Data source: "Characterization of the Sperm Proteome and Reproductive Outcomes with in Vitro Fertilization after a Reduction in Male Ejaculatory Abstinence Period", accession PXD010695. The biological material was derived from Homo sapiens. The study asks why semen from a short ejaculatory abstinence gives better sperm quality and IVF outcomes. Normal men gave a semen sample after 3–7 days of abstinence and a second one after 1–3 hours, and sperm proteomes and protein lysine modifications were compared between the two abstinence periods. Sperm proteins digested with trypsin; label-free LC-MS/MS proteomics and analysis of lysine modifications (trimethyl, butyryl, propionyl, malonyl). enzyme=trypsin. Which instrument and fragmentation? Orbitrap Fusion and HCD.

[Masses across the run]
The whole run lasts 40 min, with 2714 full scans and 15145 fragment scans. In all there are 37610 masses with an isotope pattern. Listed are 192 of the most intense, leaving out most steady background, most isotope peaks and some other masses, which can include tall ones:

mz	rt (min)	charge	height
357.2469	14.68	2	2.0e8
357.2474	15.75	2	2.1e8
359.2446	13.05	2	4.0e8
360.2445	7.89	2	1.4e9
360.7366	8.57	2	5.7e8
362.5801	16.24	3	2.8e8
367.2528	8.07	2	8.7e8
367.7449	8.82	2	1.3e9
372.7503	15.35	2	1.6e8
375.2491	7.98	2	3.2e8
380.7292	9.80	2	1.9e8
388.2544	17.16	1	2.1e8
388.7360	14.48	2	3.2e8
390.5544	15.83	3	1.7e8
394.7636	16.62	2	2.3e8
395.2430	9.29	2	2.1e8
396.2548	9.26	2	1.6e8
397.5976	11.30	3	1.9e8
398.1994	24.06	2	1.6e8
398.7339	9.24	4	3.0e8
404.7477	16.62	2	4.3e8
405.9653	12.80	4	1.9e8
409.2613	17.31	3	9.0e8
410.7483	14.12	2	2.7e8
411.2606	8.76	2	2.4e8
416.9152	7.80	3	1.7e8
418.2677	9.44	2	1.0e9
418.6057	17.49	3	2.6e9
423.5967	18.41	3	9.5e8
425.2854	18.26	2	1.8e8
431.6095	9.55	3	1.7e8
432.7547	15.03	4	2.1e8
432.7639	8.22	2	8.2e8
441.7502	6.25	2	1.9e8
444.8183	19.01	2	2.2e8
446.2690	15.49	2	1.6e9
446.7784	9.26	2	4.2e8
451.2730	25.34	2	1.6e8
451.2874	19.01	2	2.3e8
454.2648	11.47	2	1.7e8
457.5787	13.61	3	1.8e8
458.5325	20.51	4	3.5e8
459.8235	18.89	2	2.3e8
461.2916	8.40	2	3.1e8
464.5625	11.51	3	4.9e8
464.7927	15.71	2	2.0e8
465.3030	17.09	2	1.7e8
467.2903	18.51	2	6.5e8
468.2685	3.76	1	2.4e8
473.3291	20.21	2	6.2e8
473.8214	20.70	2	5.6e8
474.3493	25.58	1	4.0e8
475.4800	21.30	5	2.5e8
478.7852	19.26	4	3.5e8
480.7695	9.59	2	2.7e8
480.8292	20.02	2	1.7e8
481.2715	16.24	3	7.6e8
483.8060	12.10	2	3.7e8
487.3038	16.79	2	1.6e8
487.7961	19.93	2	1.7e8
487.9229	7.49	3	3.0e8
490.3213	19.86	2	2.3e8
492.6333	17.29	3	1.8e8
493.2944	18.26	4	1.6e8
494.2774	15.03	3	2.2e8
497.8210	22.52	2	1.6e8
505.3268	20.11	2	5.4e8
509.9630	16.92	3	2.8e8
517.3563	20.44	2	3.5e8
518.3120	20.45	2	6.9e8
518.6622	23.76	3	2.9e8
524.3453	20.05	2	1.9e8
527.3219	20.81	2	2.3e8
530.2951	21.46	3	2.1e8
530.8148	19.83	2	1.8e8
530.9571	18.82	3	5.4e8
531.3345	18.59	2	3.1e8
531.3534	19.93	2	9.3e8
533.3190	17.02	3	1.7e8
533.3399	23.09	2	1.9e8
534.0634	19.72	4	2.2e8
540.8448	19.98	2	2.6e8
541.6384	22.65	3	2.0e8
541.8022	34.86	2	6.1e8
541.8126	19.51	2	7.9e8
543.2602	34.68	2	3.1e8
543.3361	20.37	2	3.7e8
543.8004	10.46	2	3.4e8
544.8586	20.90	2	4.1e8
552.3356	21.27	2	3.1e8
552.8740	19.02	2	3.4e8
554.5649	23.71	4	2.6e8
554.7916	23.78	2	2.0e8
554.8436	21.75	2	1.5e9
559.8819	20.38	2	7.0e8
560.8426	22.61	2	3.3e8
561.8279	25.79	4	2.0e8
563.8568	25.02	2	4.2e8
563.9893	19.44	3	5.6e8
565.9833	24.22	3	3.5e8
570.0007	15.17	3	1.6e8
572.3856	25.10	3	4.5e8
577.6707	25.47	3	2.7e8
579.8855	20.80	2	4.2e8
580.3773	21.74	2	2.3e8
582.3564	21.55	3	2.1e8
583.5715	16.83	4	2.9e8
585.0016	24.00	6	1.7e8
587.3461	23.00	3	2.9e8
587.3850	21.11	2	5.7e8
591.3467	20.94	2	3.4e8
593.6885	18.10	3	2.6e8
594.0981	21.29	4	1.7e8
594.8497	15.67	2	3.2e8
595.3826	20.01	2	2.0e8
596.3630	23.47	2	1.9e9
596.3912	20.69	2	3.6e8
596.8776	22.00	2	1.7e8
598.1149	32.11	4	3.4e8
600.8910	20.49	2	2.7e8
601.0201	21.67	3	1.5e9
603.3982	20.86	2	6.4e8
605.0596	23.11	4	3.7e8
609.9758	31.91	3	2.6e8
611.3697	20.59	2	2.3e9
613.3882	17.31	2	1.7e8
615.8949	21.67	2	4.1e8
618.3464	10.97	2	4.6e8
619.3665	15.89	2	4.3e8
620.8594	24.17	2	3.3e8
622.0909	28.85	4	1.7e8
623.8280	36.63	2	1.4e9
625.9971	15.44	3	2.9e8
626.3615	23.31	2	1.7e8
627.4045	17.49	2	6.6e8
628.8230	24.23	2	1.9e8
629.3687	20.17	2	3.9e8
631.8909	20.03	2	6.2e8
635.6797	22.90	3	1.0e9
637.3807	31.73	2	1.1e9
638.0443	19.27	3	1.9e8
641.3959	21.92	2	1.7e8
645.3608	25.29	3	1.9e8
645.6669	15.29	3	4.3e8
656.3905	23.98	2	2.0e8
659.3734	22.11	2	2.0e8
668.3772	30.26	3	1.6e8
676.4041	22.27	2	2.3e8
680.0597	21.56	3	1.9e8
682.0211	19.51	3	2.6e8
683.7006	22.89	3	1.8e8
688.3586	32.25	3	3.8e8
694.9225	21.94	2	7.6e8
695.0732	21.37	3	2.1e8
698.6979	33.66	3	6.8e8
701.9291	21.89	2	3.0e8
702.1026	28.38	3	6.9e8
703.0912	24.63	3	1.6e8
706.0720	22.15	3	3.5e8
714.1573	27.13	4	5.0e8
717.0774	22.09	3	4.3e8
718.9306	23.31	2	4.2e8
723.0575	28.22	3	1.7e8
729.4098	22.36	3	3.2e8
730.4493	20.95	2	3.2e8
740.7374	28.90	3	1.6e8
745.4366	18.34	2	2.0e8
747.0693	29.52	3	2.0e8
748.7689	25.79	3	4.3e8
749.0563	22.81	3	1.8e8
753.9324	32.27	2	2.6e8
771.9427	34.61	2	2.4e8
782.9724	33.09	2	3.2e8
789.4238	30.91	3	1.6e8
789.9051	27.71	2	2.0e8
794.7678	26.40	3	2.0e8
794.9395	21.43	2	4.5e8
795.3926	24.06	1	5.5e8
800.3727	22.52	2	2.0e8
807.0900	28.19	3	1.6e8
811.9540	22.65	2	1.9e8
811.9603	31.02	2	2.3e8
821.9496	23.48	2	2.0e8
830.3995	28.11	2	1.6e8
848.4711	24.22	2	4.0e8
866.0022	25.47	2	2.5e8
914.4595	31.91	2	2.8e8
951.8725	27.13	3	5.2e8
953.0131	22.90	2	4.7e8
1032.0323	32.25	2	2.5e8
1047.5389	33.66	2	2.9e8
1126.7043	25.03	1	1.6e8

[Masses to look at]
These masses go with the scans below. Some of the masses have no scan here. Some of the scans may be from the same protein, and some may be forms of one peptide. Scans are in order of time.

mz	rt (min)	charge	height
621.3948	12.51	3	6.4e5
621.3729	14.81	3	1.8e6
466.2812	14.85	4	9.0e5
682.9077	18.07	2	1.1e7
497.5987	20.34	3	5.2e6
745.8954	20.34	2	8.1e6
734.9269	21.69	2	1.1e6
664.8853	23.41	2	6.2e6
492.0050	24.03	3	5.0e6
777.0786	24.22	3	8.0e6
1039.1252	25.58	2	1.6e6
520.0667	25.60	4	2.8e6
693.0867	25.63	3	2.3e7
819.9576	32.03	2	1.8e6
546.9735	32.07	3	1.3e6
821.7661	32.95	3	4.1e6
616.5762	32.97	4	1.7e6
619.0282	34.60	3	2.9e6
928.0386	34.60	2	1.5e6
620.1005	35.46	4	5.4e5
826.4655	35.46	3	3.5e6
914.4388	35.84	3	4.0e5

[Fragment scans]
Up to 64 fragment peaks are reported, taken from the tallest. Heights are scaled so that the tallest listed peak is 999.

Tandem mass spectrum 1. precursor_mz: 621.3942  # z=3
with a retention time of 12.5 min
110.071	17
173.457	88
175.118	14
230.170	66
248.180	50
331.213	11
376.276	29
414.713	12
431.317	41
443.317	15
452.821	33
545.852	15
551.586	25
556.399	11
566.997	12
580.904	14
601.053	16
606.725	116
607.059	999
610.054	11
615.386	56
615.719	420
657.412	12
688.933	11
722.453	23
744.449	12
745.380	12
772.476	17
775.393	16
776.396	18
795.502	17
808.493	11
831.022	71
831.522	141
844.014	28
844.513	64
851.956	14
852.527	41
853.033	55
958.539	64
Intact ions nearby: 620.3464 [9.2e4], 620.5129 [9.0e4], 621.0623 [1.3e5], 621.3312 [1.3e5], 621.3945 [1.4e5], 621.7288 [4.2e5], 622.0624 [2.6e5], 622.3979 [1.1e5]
Matches: unidentified

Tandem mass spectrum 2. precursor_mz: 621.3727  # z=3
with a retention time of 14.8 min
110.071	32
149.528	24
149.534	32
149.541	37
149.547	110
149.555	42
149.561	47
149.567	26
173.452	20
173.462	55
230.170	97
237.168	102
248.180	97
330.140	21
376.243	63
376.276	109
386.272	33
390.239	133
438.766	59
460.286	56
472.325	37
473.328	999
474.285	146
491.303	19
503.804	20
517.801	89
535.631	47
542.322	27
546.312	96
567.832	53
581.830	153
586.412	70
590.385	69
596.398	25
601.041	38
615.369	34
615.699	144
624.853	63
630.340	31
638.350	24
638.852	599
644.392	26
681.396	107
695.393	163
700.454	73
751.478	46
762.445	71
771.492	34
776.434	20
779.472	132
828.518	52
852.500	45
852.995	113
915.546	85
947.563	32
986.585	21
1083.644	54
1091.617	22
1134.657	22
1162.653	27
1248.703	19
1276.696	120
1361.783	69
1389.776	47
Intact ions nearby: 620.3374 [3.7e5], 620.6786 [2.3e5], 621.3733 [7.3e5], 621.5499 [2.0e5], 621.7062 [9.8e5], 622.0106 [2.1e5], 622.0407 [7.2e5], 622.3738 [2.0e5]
Matches:
* (+229.16)-RPAPQPASGANIPK(+229.16) (very high, 99%)
Identified fragments: cleaved tag = 230.170, y2²⁺ = 237.168, SGAN internal = 330.140, y1 = 376.276, b1 = 386.272, b5²⁺ = 390.239, b6²⁺ = 438.766, y2 = 473.328, b7²⁺ = 474.285, b8²⁺ = 517.801, y9²⁺ = 542.322, b9²⁺ = 546.312, b10²⁺ = 581.830, y3 = 586.412, prec-H2O³⁺ = 615.369, prec-NH3³⁺ = 615.699, b11-NH3²⁺ = 630.340, b11²⁺ = 638.852, y12-H2O²⁺ = 681.396, b12²⁺ = 695.393, y4 = 700.454, a5 = 751.478, b5-NH3 = 762.445, y5 = 771.492, b5 = 779.472, y6 = 828.518, y7 = 915.546, b7 = 947.563, y8 = 986.585, y9 = 1083.644, b9 = 1091.617, a10 = 1134.657, b10 = 1162.653, a11 = 1248.703, b11 = 1276.696, y12-H2O = 1361.783, b12 = 1389.776

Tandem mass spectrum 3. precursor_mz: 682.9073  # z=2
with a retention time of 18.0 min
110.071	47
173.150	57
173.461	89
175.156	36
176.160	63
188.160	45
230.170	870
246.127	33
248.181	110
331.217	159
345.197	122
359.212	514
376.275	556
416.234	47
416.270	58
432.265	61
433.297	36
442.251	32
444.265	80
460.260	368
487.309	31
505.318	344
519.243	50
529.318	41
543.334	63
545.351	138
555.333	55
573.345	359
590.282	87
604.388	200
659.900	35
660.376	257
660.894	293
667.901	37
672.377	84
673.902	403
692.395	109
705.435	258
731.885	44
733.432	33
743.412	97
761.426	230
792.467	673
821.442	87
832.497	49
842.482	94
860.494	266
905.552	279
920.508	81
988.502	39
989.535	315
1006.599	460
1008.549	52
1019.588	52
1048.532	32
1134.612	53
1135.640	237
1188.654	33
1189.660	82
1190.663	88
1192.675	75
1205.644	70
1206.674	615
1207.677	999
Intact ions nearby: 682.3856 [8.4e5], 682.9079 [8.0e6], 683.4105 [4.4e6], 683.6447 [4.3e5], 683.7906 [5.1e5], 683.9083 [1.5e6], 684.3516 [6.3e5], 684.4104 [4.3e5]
Matches:
* (+229.16)-ETISTVEK(+229.16) (very high, 99%)
Identified fragments: cleaved tag = 230.170, a1 = 331.217, b1 = 359.212, y1 = 376.275, a2 = 432.265, b2-H2O = 442.251, b2 = 460.260, y2-H2O = 487.309, y2 = 505.318, a3 = 545.351, b3-H2O = 555.333, b3 = 573.345, y3 = 604.388, b4 = 660.376, prec-H2O²⁺ = 673.902, y4 = 705.435, a5 = 733.432, b5-H2O = 743.412, b5 = 761.426, y5 = 792.467, a6 = 832.497, b6-H2O = 842.482, b6 = 860.494, y6 = 905.552, b7 = 989.535, y7 = 1006.599

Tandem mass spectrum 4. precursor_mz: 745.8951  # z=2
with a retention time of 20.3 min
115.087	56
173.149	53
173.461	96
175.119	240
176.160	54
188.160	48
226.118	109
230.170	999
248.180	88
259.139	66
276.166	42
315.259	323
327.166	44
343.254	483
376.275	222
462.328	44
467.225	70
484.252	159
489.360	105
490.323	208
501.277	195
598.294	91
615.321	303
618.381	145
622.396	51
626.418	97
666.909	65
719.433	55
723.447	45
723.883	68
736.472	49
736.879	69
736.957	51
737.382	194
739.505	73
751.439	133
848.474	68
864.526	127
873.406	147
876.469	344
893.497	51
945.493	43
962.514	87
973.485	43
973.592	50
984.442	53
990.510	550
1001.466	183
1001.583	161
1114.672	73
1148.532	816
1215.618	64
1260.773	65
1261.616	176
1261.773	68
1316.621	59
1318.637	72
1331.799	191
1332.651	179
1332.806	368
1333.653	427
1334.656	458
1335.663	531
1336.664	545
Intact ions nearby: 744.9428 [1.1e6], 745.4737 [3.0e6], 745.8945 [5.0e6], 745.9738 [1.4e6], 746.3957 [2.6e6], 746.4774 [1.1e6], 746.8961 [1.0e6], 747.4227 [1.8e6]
Matches:
* (+229.16)-IFQEENPQTR (very high, 99%)
Identified fragments: y1 = 175.119, PQ internal = 226.118, cleaved tag = 230.170, y2-NH3 = 259.139, y2 = 276.166, a1 = 315.259, PQT internal = 327.166, b1 = 343.254, a2 = 462.328, y4-NH3 = 484.252, b2 = 490.323, y4 = 501.277, y5-NH3 = 598.294, y5 = 615.321, b3 = 618.381, prec-NH3²⁺ = 737.382, a5 = 848.474, y7 = 873.406, b5 = 876.469, a6 = 962.514, b6-NH3 = 973.485, y8-NH3 = 984.442, b6 = 990.510, y8 = 1001.466, y9 = 1148.532, b8 = 1215.618

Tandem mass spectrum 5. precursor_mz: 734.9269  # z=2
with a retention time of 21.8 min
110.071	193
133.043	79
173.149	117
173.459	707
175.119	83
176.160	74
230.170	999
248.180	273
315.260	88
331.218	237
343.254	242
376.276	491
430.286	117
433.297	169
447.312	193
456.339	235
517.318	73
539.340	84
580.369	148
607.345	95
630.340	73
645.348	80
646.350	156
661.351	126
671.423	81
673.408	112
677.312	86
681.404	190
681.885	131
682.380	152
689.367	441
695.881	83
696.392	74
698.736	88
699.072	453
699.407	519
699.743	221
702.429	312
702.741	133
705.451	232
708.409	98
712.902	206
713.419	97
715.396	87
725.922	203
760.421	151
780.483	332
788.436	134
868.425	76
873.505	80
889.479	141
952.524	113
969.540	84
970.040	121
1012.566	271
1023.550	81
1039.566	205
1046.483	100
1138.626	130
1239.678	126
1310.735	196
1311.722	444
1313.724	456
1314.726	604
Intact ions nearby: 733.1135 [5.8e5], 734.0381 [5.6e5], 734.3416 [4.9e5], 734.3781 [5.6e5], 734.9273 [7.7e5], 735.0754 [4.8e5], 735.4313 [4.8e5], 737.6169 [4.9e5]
Matches:
* (+229.16)-TVSGDVTFGK(+229.16) (very high, 99%)
Identified fragments: cleaved tag = 230.170, b1 = 331.218, y1 = 376.276, b2 = 430.286, y2 = 433.297, b3 = 517.318, y3 = 580.369, b5 = 689.367, prec-H2O²⁺ = 725.922, y5 = 780.483, b6 = 788.436, b7 = 889.479, y7 = 952.524, y8 = 1039.566, y9 = 1138.626

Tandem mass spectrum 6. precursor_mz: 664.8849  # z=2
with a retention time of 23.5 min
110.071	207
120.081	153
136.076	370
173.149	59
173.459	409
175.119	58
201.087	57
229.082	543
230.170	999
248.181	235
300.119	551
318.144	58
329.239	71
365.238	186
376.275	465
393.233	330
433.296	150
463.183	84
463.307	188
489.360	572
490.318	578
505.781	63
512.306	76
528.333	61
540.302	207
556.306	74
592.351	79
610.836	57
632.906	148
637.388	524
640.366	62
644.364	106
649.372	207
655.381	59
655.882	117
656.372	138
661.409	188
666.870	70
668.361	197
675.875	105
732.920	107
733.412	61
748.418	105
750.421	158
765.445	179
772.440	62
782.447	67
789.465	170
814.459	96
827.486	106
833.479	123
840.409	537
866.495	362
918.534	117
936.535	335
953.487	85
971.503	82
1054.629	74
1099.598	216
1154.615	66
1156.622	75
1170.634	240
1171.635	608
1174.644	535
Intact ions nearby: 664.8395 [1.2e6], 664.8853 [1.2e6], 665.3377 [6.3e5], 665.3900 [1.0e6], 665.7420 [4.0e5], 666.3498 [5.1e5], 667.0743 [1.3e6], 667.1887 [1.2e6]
Matches:
* (+229.16)-YFQGDLK(+229.16) (high, 95%)
Identified fragments: imm F = 120.081, imm Y = 136.076, cleaved tag = 230.170, a1 = 365.238, y1 = 376.275, b1 = 393.233, y2 = 489.360, a2 = 512.306, b2 = 540.302, a3 = 640.366, prec-H2O²⁺ = 655.882, prec-NH3²⁺ = 656.372, y4 = 661.409, b3 = 668.361, y5-NH3 = 772.440, y5 = 789.465, b5 = 840.409, y6 = 936.535, b6 = 953.487

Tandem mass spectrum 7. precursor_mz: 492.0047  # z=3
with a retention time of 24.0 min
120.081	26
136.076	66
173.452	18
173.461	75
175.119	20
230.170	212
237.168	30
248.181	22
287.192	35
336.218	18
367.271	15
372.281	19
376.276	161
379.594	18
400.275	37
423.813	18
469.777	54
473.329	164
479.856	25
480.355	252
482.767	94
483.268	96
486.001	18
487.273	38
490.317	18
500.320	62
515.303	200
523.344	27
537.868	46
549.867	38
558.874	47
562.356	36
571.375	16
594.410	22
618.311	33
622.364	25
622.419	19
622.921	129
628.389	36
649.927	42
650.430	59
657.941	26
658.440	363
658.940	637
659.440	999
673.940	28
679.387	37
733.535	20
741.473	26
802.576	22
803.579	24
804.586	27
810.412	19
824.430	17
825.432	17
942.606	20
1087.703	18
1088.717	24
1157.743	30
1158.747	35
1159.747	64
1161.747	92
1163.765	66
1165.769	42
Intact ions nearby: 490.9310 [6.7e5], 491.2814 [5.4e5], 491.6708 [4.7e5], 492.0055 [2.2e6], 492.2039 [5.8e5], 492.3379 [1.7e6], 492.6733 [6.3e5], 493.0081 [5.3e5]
Matches:
* (+229.16)-GIDLLK(+229.16)K(+229.16) (high, 90%)
* (+229.16)-GLDLLK(+229.16)K(+229.16) (very low, 10%)
Identified fragments (best match): cleaved tag = 230.170, b1 = 287.192, y2²⁺ = 367.271, a2 = 372.281, y1 = 376.276, b2 = 400.275, y3²⁺ = 423.813, y4²⁺ = 480.355, prec-H2O³⁺ = 486.001, b3 = 515.303, y5²⁺ = 537.868, b6²⁺ = 549.867, y6²⁺ = 594.410, b4 = 628.389, y2 = 733.535, b5 = 741.473

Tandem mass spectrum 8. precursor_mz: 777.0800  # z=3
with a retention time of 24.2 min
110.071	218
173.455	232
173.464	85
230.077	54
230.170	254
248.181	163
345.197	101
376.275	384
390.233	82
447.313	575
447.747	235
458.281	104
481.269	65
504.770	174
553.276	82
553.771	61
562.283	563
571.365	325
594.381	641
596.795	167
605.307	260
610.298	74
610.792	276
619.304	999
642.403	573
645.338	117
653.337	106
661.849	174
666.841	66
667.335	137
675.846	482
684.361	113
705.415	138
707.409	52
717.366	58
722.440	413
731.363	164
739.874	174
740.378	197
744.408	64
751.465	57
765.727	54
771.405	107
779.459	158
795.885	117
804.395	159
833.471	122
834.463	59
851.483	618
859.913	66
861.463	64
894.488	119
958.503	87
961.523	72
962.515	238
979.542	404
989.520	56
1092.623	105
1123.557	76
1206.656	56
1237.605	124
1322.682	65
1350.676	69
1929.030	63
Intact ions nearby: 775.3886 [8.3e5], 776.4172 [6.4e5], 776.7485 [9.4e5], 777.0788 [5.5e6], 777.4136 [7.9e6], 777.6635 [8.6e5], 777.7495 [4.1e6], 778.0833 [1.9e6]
Matches:
* (+229.16)-DILAHDNDNLQEQFAK(+229.16) (very high, 99%)
Identified fragments: imm H = 110.071, DN internal = 230.077, cleaved tag = 230.170, b1 = 345.197, y1 = 376.275, b5²⁺ = 390.233, y2 = 447.313, b6²⁺ = 447.747, b2 = 458.281, y6-H2O²⁺ = 481.269, b7²⁺ = 504.770, b8-H2O²⁺ = 553.276, b8-NH3²⁺ = 553.771, b8²⁺ = 562.283, b3 = 571.365, y3 = 594.381, b9-H2O²⁺ = 610.298, b9-NH3²⁺ = 610.792, b9²⁺ = 619.304, b4 = 642.403, b10-H2O²⁺ = 666.841, b10-NH3²⁺ = 667.335, b10²⁺ = 675.846, y4-NH3 = 705.415, y4 = 722.440, b11-NH3²⁺ = 731.363, b11²⁺ = 739.874, b11²⁺ isotope = 740.378, a5 = 751.465, prec-NH3³⁺ = 771.405, b5 = 779.459, b12-NH3²⁺ = 795.885, b12²⁺ = 804.395, y5-H2O = 833.471, y5-NH3 = 834.463, y5 = 851.483, b13-NH3²⁺ = 859.913, b6 = 894.488, y6-H2O = 961.523, y6-NH3 = 962.515, y6 = 979.542, y7 = 1092.623, b8 = 1123.557, y8 = 1206.656, b9 = 1237.605, a10 = 1322.682, b10 = 1350.676

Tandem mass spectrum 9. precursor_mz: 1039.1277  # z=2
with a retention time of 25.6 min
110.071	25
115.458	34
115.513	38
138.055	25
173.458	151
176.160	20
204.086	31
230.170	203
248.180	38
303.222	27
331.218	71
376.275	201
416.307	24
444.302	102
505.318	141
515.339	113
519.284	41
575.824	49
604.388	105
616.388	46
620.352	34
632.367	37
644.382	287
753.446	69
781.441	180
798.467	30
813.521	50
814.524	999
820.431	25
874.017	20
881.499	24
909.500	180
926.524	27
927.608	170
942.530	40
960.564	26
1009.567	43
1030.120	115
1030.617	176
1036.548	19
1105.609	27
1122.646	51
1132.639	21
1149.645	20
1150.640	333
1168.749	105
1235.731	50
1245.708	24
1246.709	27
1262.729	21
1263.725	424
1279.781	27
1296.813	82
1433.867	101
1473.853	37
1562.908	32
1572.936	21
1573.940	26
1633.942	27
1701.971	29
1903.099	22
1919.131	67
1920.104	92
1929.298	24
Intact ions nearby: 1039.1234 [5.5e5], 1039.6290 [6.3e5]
Matches:
* (+229.16)-TLAEHQQLIPLVEK(+229.16) (very high, 99%)
Identified fragments: imm H = 110.071, cleaved tag = 230.170, a1 = 303.222, b1 = 331.218, y1 = 376.275, a2 = 416.307, b2 = 444.302, y2 = 505.318, b3 = 515.339, b7²⁺ = 519.284, b8²⁺ = 575.824, y3 = 604.388, a4 = 616.388, b9²⁺ = 632.367, b4 = 644.382, a5 = 753.446, b5 = 781.441, y5 = 814.524, y13²⁺ = 874.017, a6 = 881.499, b6 = 909.500, y6 = 927.608, prec-H2O²⁺ = 1030.120, prec-NH3²⁺ = 1030.617, a8 = 1122.646, b8-H2O = 1132.639, b8 = 1150.640, y8 = 1168.749, a9 = 1235.731, b9-H2O = 1245.708, b9-NH3 = 1246.709, b9 = 1263.725, y9-NH3 = 1279.781, y9 = 1296.813, y10 = 1433.867, b11 = 1473.853, y11 = 1562.908, b12 = 1572.936, b12 isotope = 1573.940, y12 = 1633.942, b13 = 1701.971

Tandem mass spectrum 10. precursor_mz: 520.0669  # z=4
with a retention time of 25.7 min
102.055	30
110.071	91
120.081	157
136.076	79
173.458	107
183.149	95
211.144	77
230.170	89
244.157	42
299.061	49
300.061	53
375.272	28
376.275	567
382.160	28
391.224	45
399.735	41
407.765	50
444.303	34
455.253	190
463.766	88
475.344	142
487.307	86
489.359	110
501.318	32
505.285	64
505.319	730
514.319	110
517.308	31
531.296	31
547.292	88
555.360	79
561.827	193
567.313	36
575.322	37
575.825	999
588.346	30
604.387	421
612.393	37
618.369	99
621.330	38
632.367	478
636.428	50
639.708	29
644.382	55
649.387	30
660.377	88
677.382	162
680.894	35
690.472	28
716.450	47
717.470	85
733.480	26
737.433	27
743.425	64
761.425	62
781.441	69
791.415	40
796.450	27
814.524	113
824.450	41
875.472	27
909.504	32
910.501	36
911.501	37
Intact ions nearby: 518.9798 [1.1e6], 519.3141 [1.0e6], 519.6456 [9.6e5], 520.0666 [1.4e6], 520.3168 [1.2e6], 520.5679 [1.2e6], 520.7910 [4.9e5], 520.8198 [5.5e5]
Same neutral mass as scan 9, in a different charge state and at about the same time. Shared peaks include that scan's b5, b6, b8²⁺, b9²⁺, y1, y2, y3 and y5.
Matches:
* (+229.16)-TLAEHQQLIPLVEK(+229.16) (very high, 99%)
Identified fragments: imm E = 102.055, imm H = 110.071, IP-CO internal = 183.149, IP internal = 211.144, cleaved tag = 230.170, y2-H2O²⁺ = 244.157, y1 = 376.275, b5²⁺ = 391.224, y5²⁺ = 407.765, b2 = 444.303, b6²⁺ = 455.253, y2-H2O = 487.307, y2 = 505.319, b8-NH3²⁺ = 567.313, b8²⁺ = 575.825, y3 = 604.387, b9²⁺ = 632.367, b4 = 644.382, b10²⁺ = 680.894, y4 = 717.470, b11²⁺ = 737.433, b5 = 781.441, y5 = 814.524, b6 = 909.504, b6 isotope = 910.501, b6 2nd isotope = 911.501

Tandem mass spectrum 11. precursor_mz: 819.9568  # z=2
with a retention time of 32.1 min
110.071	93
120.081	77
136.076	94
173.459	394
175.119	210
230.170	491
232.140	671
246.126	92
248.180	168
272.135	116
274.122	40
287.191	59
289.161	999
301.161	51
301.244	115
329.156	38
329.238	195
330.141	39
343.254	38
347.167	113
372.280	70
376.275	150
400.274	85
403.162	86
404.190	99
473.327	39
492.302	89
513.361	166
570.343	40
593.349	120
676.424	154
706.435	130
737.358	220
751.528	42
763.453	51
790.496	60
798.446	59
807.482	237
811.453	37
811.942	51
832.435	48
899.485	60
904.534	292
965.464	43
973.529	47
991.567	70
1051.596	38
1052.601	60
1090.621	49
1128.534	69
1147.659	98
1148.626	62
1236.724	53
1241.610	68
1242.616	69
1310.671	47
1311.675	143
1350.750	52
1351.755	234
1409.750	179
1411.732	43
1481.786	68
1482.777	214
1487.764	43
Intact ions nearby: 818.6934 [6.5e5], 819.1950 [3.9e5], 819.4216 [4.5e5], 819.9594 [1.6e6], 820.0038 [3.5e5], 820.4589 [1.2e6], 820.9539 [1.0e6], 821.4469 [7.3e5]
Matches:
* (+229.16)-VYTLTPFLAN(+0.98)NR (very high, 99%)
Identified fragments: imm F = 120.081, imm Y = 136.076, y1 = 175.119, cleaved tag = 230.170, y2-NH3 = 272.135, y2 = 289.161, a1 = 301.244, b1 = 329.238, y3 = 404.190, b2 = 492.302, b3 = 593.349, b4 = 706.435, b5 = 807.482, y7 = 832.435, b6 = 904.534, b7 = 1051.596, y11 = 1310.671, b10 = 1350.750

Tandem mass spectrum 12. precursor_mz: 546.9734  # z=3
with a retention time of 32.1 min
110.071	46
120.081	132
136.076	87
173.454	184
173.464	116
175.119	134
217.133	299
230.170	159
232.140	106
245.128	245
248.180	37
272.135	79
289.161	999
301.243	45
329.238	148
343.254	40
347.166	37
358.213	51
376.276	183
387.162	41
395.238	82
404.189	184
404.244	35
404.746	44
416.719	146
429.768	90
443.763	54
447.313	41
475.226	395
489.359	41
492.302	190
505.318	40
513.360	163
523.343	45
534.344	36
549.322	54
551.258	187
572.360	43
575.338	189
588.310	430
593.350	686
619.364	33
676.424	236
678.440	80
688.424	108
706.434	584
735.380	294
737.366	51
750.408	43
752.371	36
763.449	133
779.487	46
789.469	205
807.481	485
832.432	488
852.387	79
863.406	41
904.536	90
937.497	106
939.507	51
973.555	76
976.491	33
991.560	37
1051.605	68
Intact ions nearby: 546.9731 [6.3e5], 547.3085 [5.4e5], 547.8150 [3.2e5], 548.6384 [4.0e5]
The same neutral mass as scan 11, at another charge and at about the same time. Shared peaks include scan 11's b4, b5, b6, b7, y1, y2, y3 and y7.
Matches:
* (+229.16)-VYTLTPFLAN(+0.98)NR (very high, 99%)
Identified fragments: imm F = 120.081, imm Y = 136.076, y1 = 175.119, PF-CO internal = 217.133, cleaved tag = 230.170, PF internal = 245.128, y2-NH3 = 272.135, y2 = 289.161, a1 = 301.243, b1 = 329.238, PFL internal = 358.213, y3-NH3 = 387.162, y3 = 404.189, y7²⁺ = 416.719, y4 = 475.226, b2 = 492.302, b3-H2O = 575.338, y5 = 588.310, b3 = 593.350, a4 = 678.440, b4-H2O = 688.424, b4 = 706.434, y6 = 735.380, a5 = 779.487, b5-H2O = 789.469, b5 = 807.481, y7 = 832.432, b6 = 904.536, b7 = 1051.605

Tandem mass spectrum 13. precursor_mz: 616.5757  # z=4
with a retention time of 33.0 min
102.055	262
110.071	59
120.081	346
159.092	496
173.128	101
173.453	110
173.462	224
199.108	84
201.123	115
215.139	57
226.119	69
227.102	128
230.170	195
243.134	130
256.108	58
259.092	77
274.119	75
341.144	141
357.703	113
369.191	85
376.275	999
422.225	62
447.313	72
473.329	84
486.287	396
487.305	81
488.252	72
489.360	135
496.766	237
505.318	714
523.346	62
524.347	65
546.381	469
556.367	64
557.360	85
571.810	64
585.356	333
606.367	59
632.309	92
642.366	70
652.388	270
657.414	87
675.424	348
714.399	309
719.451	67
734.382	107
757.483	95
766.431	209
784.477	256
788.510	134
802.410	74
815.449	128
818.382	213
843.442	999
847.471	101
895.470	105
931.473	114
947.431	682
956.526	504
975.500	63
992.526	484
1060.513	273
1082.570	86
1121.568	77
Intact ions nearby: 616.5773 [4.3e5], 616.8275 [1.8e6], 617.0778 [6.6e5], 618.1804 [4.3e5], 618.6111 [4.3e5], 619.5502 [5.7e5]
Matches:
* (+229.16)-GAQVEEIWSLEPENFEK(+229.16) (very high, 99%)
Identified fragments: imm E = 102.055, imm F = 120.081, imm W = 159.092, SL-CO internal = 173.128, EP-CO internal = 199.108, SL internal = 201.123, EI-CO internal = 215.139, EP internal = 227.102, cleaved tag = 230.170, EI internal = 243.134, WS-H2O internal = 256.108, EE internal = 259.092, WS internal = 274.119, PEN internal = 341.144, y1 = 376.275, b3 = 486.287, y2-H2O = 487.305, y6-NH3²⁺ = 488.252, y6²⁺ = 496.766, y2 = 505.318, a4 = 557.360, b4 = 585.356, y3 = 652.388, b5 = 714.399, y4 = 766.431, y11-NH3²⁺ = 802.410, a6 = 815.449, b6 = 843.442, y5 = 895.470, b7 = 956.526, y6-NH3 = 975.500, y6 = 992.526, y7 = 1121.568
Likely co-fragmented peptide: (+229.16)-NVLLDPQLVPGGGASEMAVAHALTEK(+229.16), 5+, precursor 615.94. Ions: b3 = 556.367, y3 = 606.367, y4 = 719.451, b5 = 784.477

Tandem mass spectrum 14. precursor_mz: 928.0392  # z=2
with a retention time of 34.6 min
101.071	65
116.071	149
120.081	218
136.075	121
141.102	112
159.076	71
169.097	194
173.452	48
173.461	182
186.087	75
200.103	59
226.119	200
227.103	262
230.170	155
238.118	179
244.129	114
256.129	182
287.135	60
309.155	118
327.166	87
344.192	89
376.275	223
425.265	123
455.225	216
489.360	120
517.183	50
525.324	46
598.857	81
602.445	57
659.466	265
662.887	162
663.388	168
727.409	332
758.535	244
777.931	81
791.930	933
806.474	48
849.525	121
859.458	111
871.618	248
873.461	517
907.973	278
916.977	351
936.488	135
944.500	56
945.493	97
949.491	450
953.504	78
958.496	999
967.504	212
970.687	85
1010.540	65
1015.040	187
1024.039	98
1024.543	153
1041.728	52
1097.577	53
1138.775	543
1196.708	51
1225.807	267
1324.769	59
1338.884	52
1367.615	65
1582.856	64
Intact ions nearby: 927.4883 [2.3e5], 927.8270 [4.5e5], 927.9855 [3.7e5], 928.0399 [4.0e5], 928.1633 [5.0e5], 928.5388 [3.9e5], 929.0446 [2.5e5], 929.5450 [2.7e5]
Matches:
* NAGNC(+57.02)LSPAVIVGLLK(+229.16) (very high, 99%)
Identified fragments: b2 = 186.087, cleaved tag = 230.170, SPA-H2O internal = 238.118, SPA internal = 256.129, y1 = 376.275, y2 = 489.360, b5 = 517.183, y3 = 602.445, y4 = 659.466, y5 = 758.535, y6 = 871.618, y7 = 970.687, y8 = 1041.728, y9 = 1138.775, y10 = 1225.807, y11 = 1338.884

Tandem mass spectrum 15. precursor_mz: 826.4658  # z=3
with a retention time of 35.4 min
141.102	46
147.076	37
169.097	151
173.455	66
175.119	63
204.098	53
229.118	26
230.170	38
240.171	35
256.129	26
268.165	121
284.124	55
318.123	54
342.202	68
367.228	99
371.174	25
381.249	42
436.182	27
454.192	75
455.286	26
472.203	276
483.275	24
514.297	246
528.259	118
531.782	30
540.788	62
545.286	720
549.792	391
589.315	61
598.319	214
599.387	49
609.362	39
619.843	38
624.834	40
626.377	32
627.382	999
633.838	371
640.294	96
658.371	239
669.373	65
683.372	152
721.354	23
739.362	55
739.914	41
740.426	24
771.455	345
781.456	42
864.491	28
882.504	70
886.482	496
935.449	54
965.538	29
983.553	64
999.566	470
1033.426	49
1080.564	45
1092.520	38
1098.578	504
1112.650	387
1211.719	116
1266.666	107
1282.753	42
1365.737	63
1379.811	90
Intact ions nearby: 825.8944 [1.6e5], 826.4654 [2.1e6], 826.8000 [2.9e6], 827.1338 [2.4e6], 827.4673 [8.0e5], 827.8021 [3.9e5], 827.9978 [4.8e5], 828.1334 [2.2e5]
Matches:
* (+229.16)-HFIPGTTDPAVILDLLPLC(+57.02)R (very high, 99%)
Identified fragments: PA-CO internal = 141.102, PA internal = 169.097, y1 = 175.119, LD internal = 229.118, cleaved tag = 230.170, PGT internal = 256.129, IPG internal = 268.165, DPA internal = 284.124, y2-NH3 = 318.123, ILD internal = 342.202, b1 = 367.228, PLC(+57.02) internal = 371.174, PAVI internal = 381.249, ILDL internal = 455.286, PGTTD internal = 472.203, b7-H2O²⁺ = 483.275, b2 = 514.297, y4-NH3 = 528.259, b8-H2O²⁺ = 540.788, y4 = 545.286, b8²⁺ = 549.792, b9-H2O²⁺ = 589.315, b9²⁺ = 598.319, a3 = 599.387, PAVILD internal = 609.362, b10-H2O²⁺ = 624.834, b3 = 627.382, b10²⁺ = 633.838, y5 = 658.371, b11²⁺ = 683.372, b12²⁺ = 739.914, y6 = 771.455, b5 = 781.456, b6-H2O = 864.491, b6 = 882.504, y7 = 886.482, b7-H2O = 965.538, b7 = 983.553, y8 = 999.566, b8-H2O = 1080.564, b8 = 1098.578, y9 = 1112.650, y10 = 1211.719, b10 = 1266.666, y11 = 1282.753, b11 = 1365.737, y12 = 1379.811

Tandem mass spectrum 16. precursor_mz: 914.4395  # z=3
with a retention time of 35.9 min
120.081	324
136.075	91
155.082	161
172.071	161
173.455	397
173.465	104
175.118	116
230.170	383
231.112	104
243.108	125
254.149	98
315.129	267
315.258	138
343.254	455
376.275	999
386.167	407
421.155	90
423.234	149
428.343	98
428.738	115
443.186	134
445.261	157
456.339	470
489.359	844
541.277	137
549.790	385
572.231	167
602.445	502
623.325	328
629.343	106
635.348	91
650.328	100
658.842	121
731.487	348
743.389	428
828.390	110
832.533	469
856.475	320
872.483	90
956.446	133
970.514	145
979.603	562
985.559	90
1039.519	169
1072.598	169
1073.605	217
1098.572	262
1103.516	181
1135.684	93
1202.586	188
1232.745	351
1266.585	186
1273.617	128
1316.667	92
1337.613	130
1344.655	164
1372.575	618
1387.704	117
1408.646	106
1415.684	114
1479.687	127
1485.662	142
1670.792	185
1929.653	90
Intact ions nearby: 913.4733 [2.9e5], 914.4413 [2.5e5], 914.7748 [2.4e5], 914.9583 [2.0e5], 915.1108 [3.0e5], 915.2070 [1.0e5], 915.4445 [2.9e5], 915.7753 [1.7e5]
Matches:
* (+42.01)-TGNAGEWC(+57.02)LM(+15.99)ESDPGVFTELIK(+229.16) (very high, 99%)
Identified fragments: imm F = 120.081, cleaved tag = 230.170, GNA internal = 243.108, PGV internal = 254.149, b3 = 315.129, y1 = 376.275, b4 = 386.167, C(+57.02)LM(+15.99) internal = 421.155, b5 = 443.186, y2 = 489.359, b6 = 572.231, y3 = 602.445, y4 = 731.487, y5 = 832.533, y6 = 979.603, y8 = 1135.684, y9 = 1232.745

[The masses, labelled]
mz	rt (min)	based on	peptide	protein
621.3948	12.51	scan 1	unknown	-
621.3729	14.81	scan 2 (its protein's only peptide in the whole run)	(+229.16)-RPAPQPASGANIPK(+229.16)	DDHD2 (rests on one peptide)
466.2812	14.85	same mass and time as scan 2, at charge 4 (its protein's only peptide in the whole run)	(+229.16)-RPAPQPASGANIPK(+229.16)	DDHD2 (rests on one peptide)
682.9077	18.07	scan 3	(+229.16)-ETISTVEK(+229.16)	TSGA10
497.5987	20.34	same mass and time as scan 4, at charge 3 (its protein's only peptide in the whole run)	(+229.16)-IFQEENPQTR	SLC44A5 (or a close relative) (rests on one peptide)
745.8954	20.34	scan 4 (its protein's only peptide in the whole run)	(+229.16)-IFQEENPQTR	SLC44A5 (or a close relative) (rests on one peptide)
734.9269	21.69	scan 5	(+229.16)-TVSGDVTFGK(+229.16)	UGP2
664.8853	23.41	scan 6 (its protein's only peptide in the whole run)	(+229.16)-YFQGDLK(+229.16)	PDK1 (or a close relative) (rests on one peptide)
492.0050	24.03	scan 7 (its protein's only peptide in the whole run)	(+229.16)-GIDLLK(+229.16)K(+229.16)	MATR3 (or a close relative) (rests on one peptide)
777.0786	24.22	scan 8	(+229.16)-DILAHDNDNLQEQFAK(+229.16)	TSGA10
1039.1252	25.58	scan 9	(+229.16)-TLAEHQQLIPLVEK(+229.16)	UCHL5
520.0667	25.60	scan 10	(+229.16)-TLAEHQQLIPLVEK(+229.16)	UCHL5
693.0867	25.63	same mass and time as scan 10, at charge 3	(+229.16)-TLAEHQQLIPLVEK(+229.16)	UCHL5
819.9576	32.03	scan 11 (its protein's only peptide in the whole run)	(+229.16)-VYTLTPFLAN(+0.98)NR	ARRB1 (rests on one peptide)
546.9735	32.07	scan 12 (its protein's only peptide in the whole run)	(+229.16)-VYTLTPFLAN(+0.98)NR	ARRB1 (rests on one peptide)
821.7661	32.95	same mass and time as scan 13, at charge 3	(+229.16)-GAQVEEIWSLEPENFEK(+229.16)	UCHL5
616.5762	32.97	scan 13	(+229.16)-GAQVEEIWSLEPENFEK(+229.16)	UCHL5
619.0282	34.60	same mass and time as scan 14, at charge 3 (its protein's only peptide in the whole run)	NAGNC(+57.02)LSPAVIVGLLK(+229.16)	PHGDH (rests on one peptide)
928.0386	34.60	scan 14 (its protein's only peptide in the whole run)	NAGNC(+57.02)LSPAVIVGLLK(+229.16)	PHGDH (rests on one peptide)
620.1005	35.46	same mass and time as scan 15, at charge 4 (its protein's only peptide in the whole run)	(+229.16)-HFIPGTTDPAVILDLLPLC(+57.02)R	TCTE1 (rests on one peptide)
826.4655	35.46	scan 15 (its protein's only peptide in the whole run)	(+229.16)-HFIPGTTDPAVILDLLPLC(+57.02)R	TCTE1 (rests on one peptide)
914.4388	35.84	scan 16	(+42.01)-TGNAGEWC(+57.02)LM(+15.99)ESDPGVFTELIK(+229.16)	UCHL5

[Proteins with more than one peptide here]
- Scans 3 and 8: 2 peptides of Testis-specific gene 10 protein (TSGA10, Q9BZW7). These scans cover residues 170-177 and 348-363 of its 698 residues.
- Scans 9, 10, 13 and 16: 3 peptides of Ubiquitin carboxyl-terminal hydrolase isozyme L5 (UCHL5, Q9Y5K5). These scans cover residues 2-23, 29-45 and 302-315 of its 329 residues.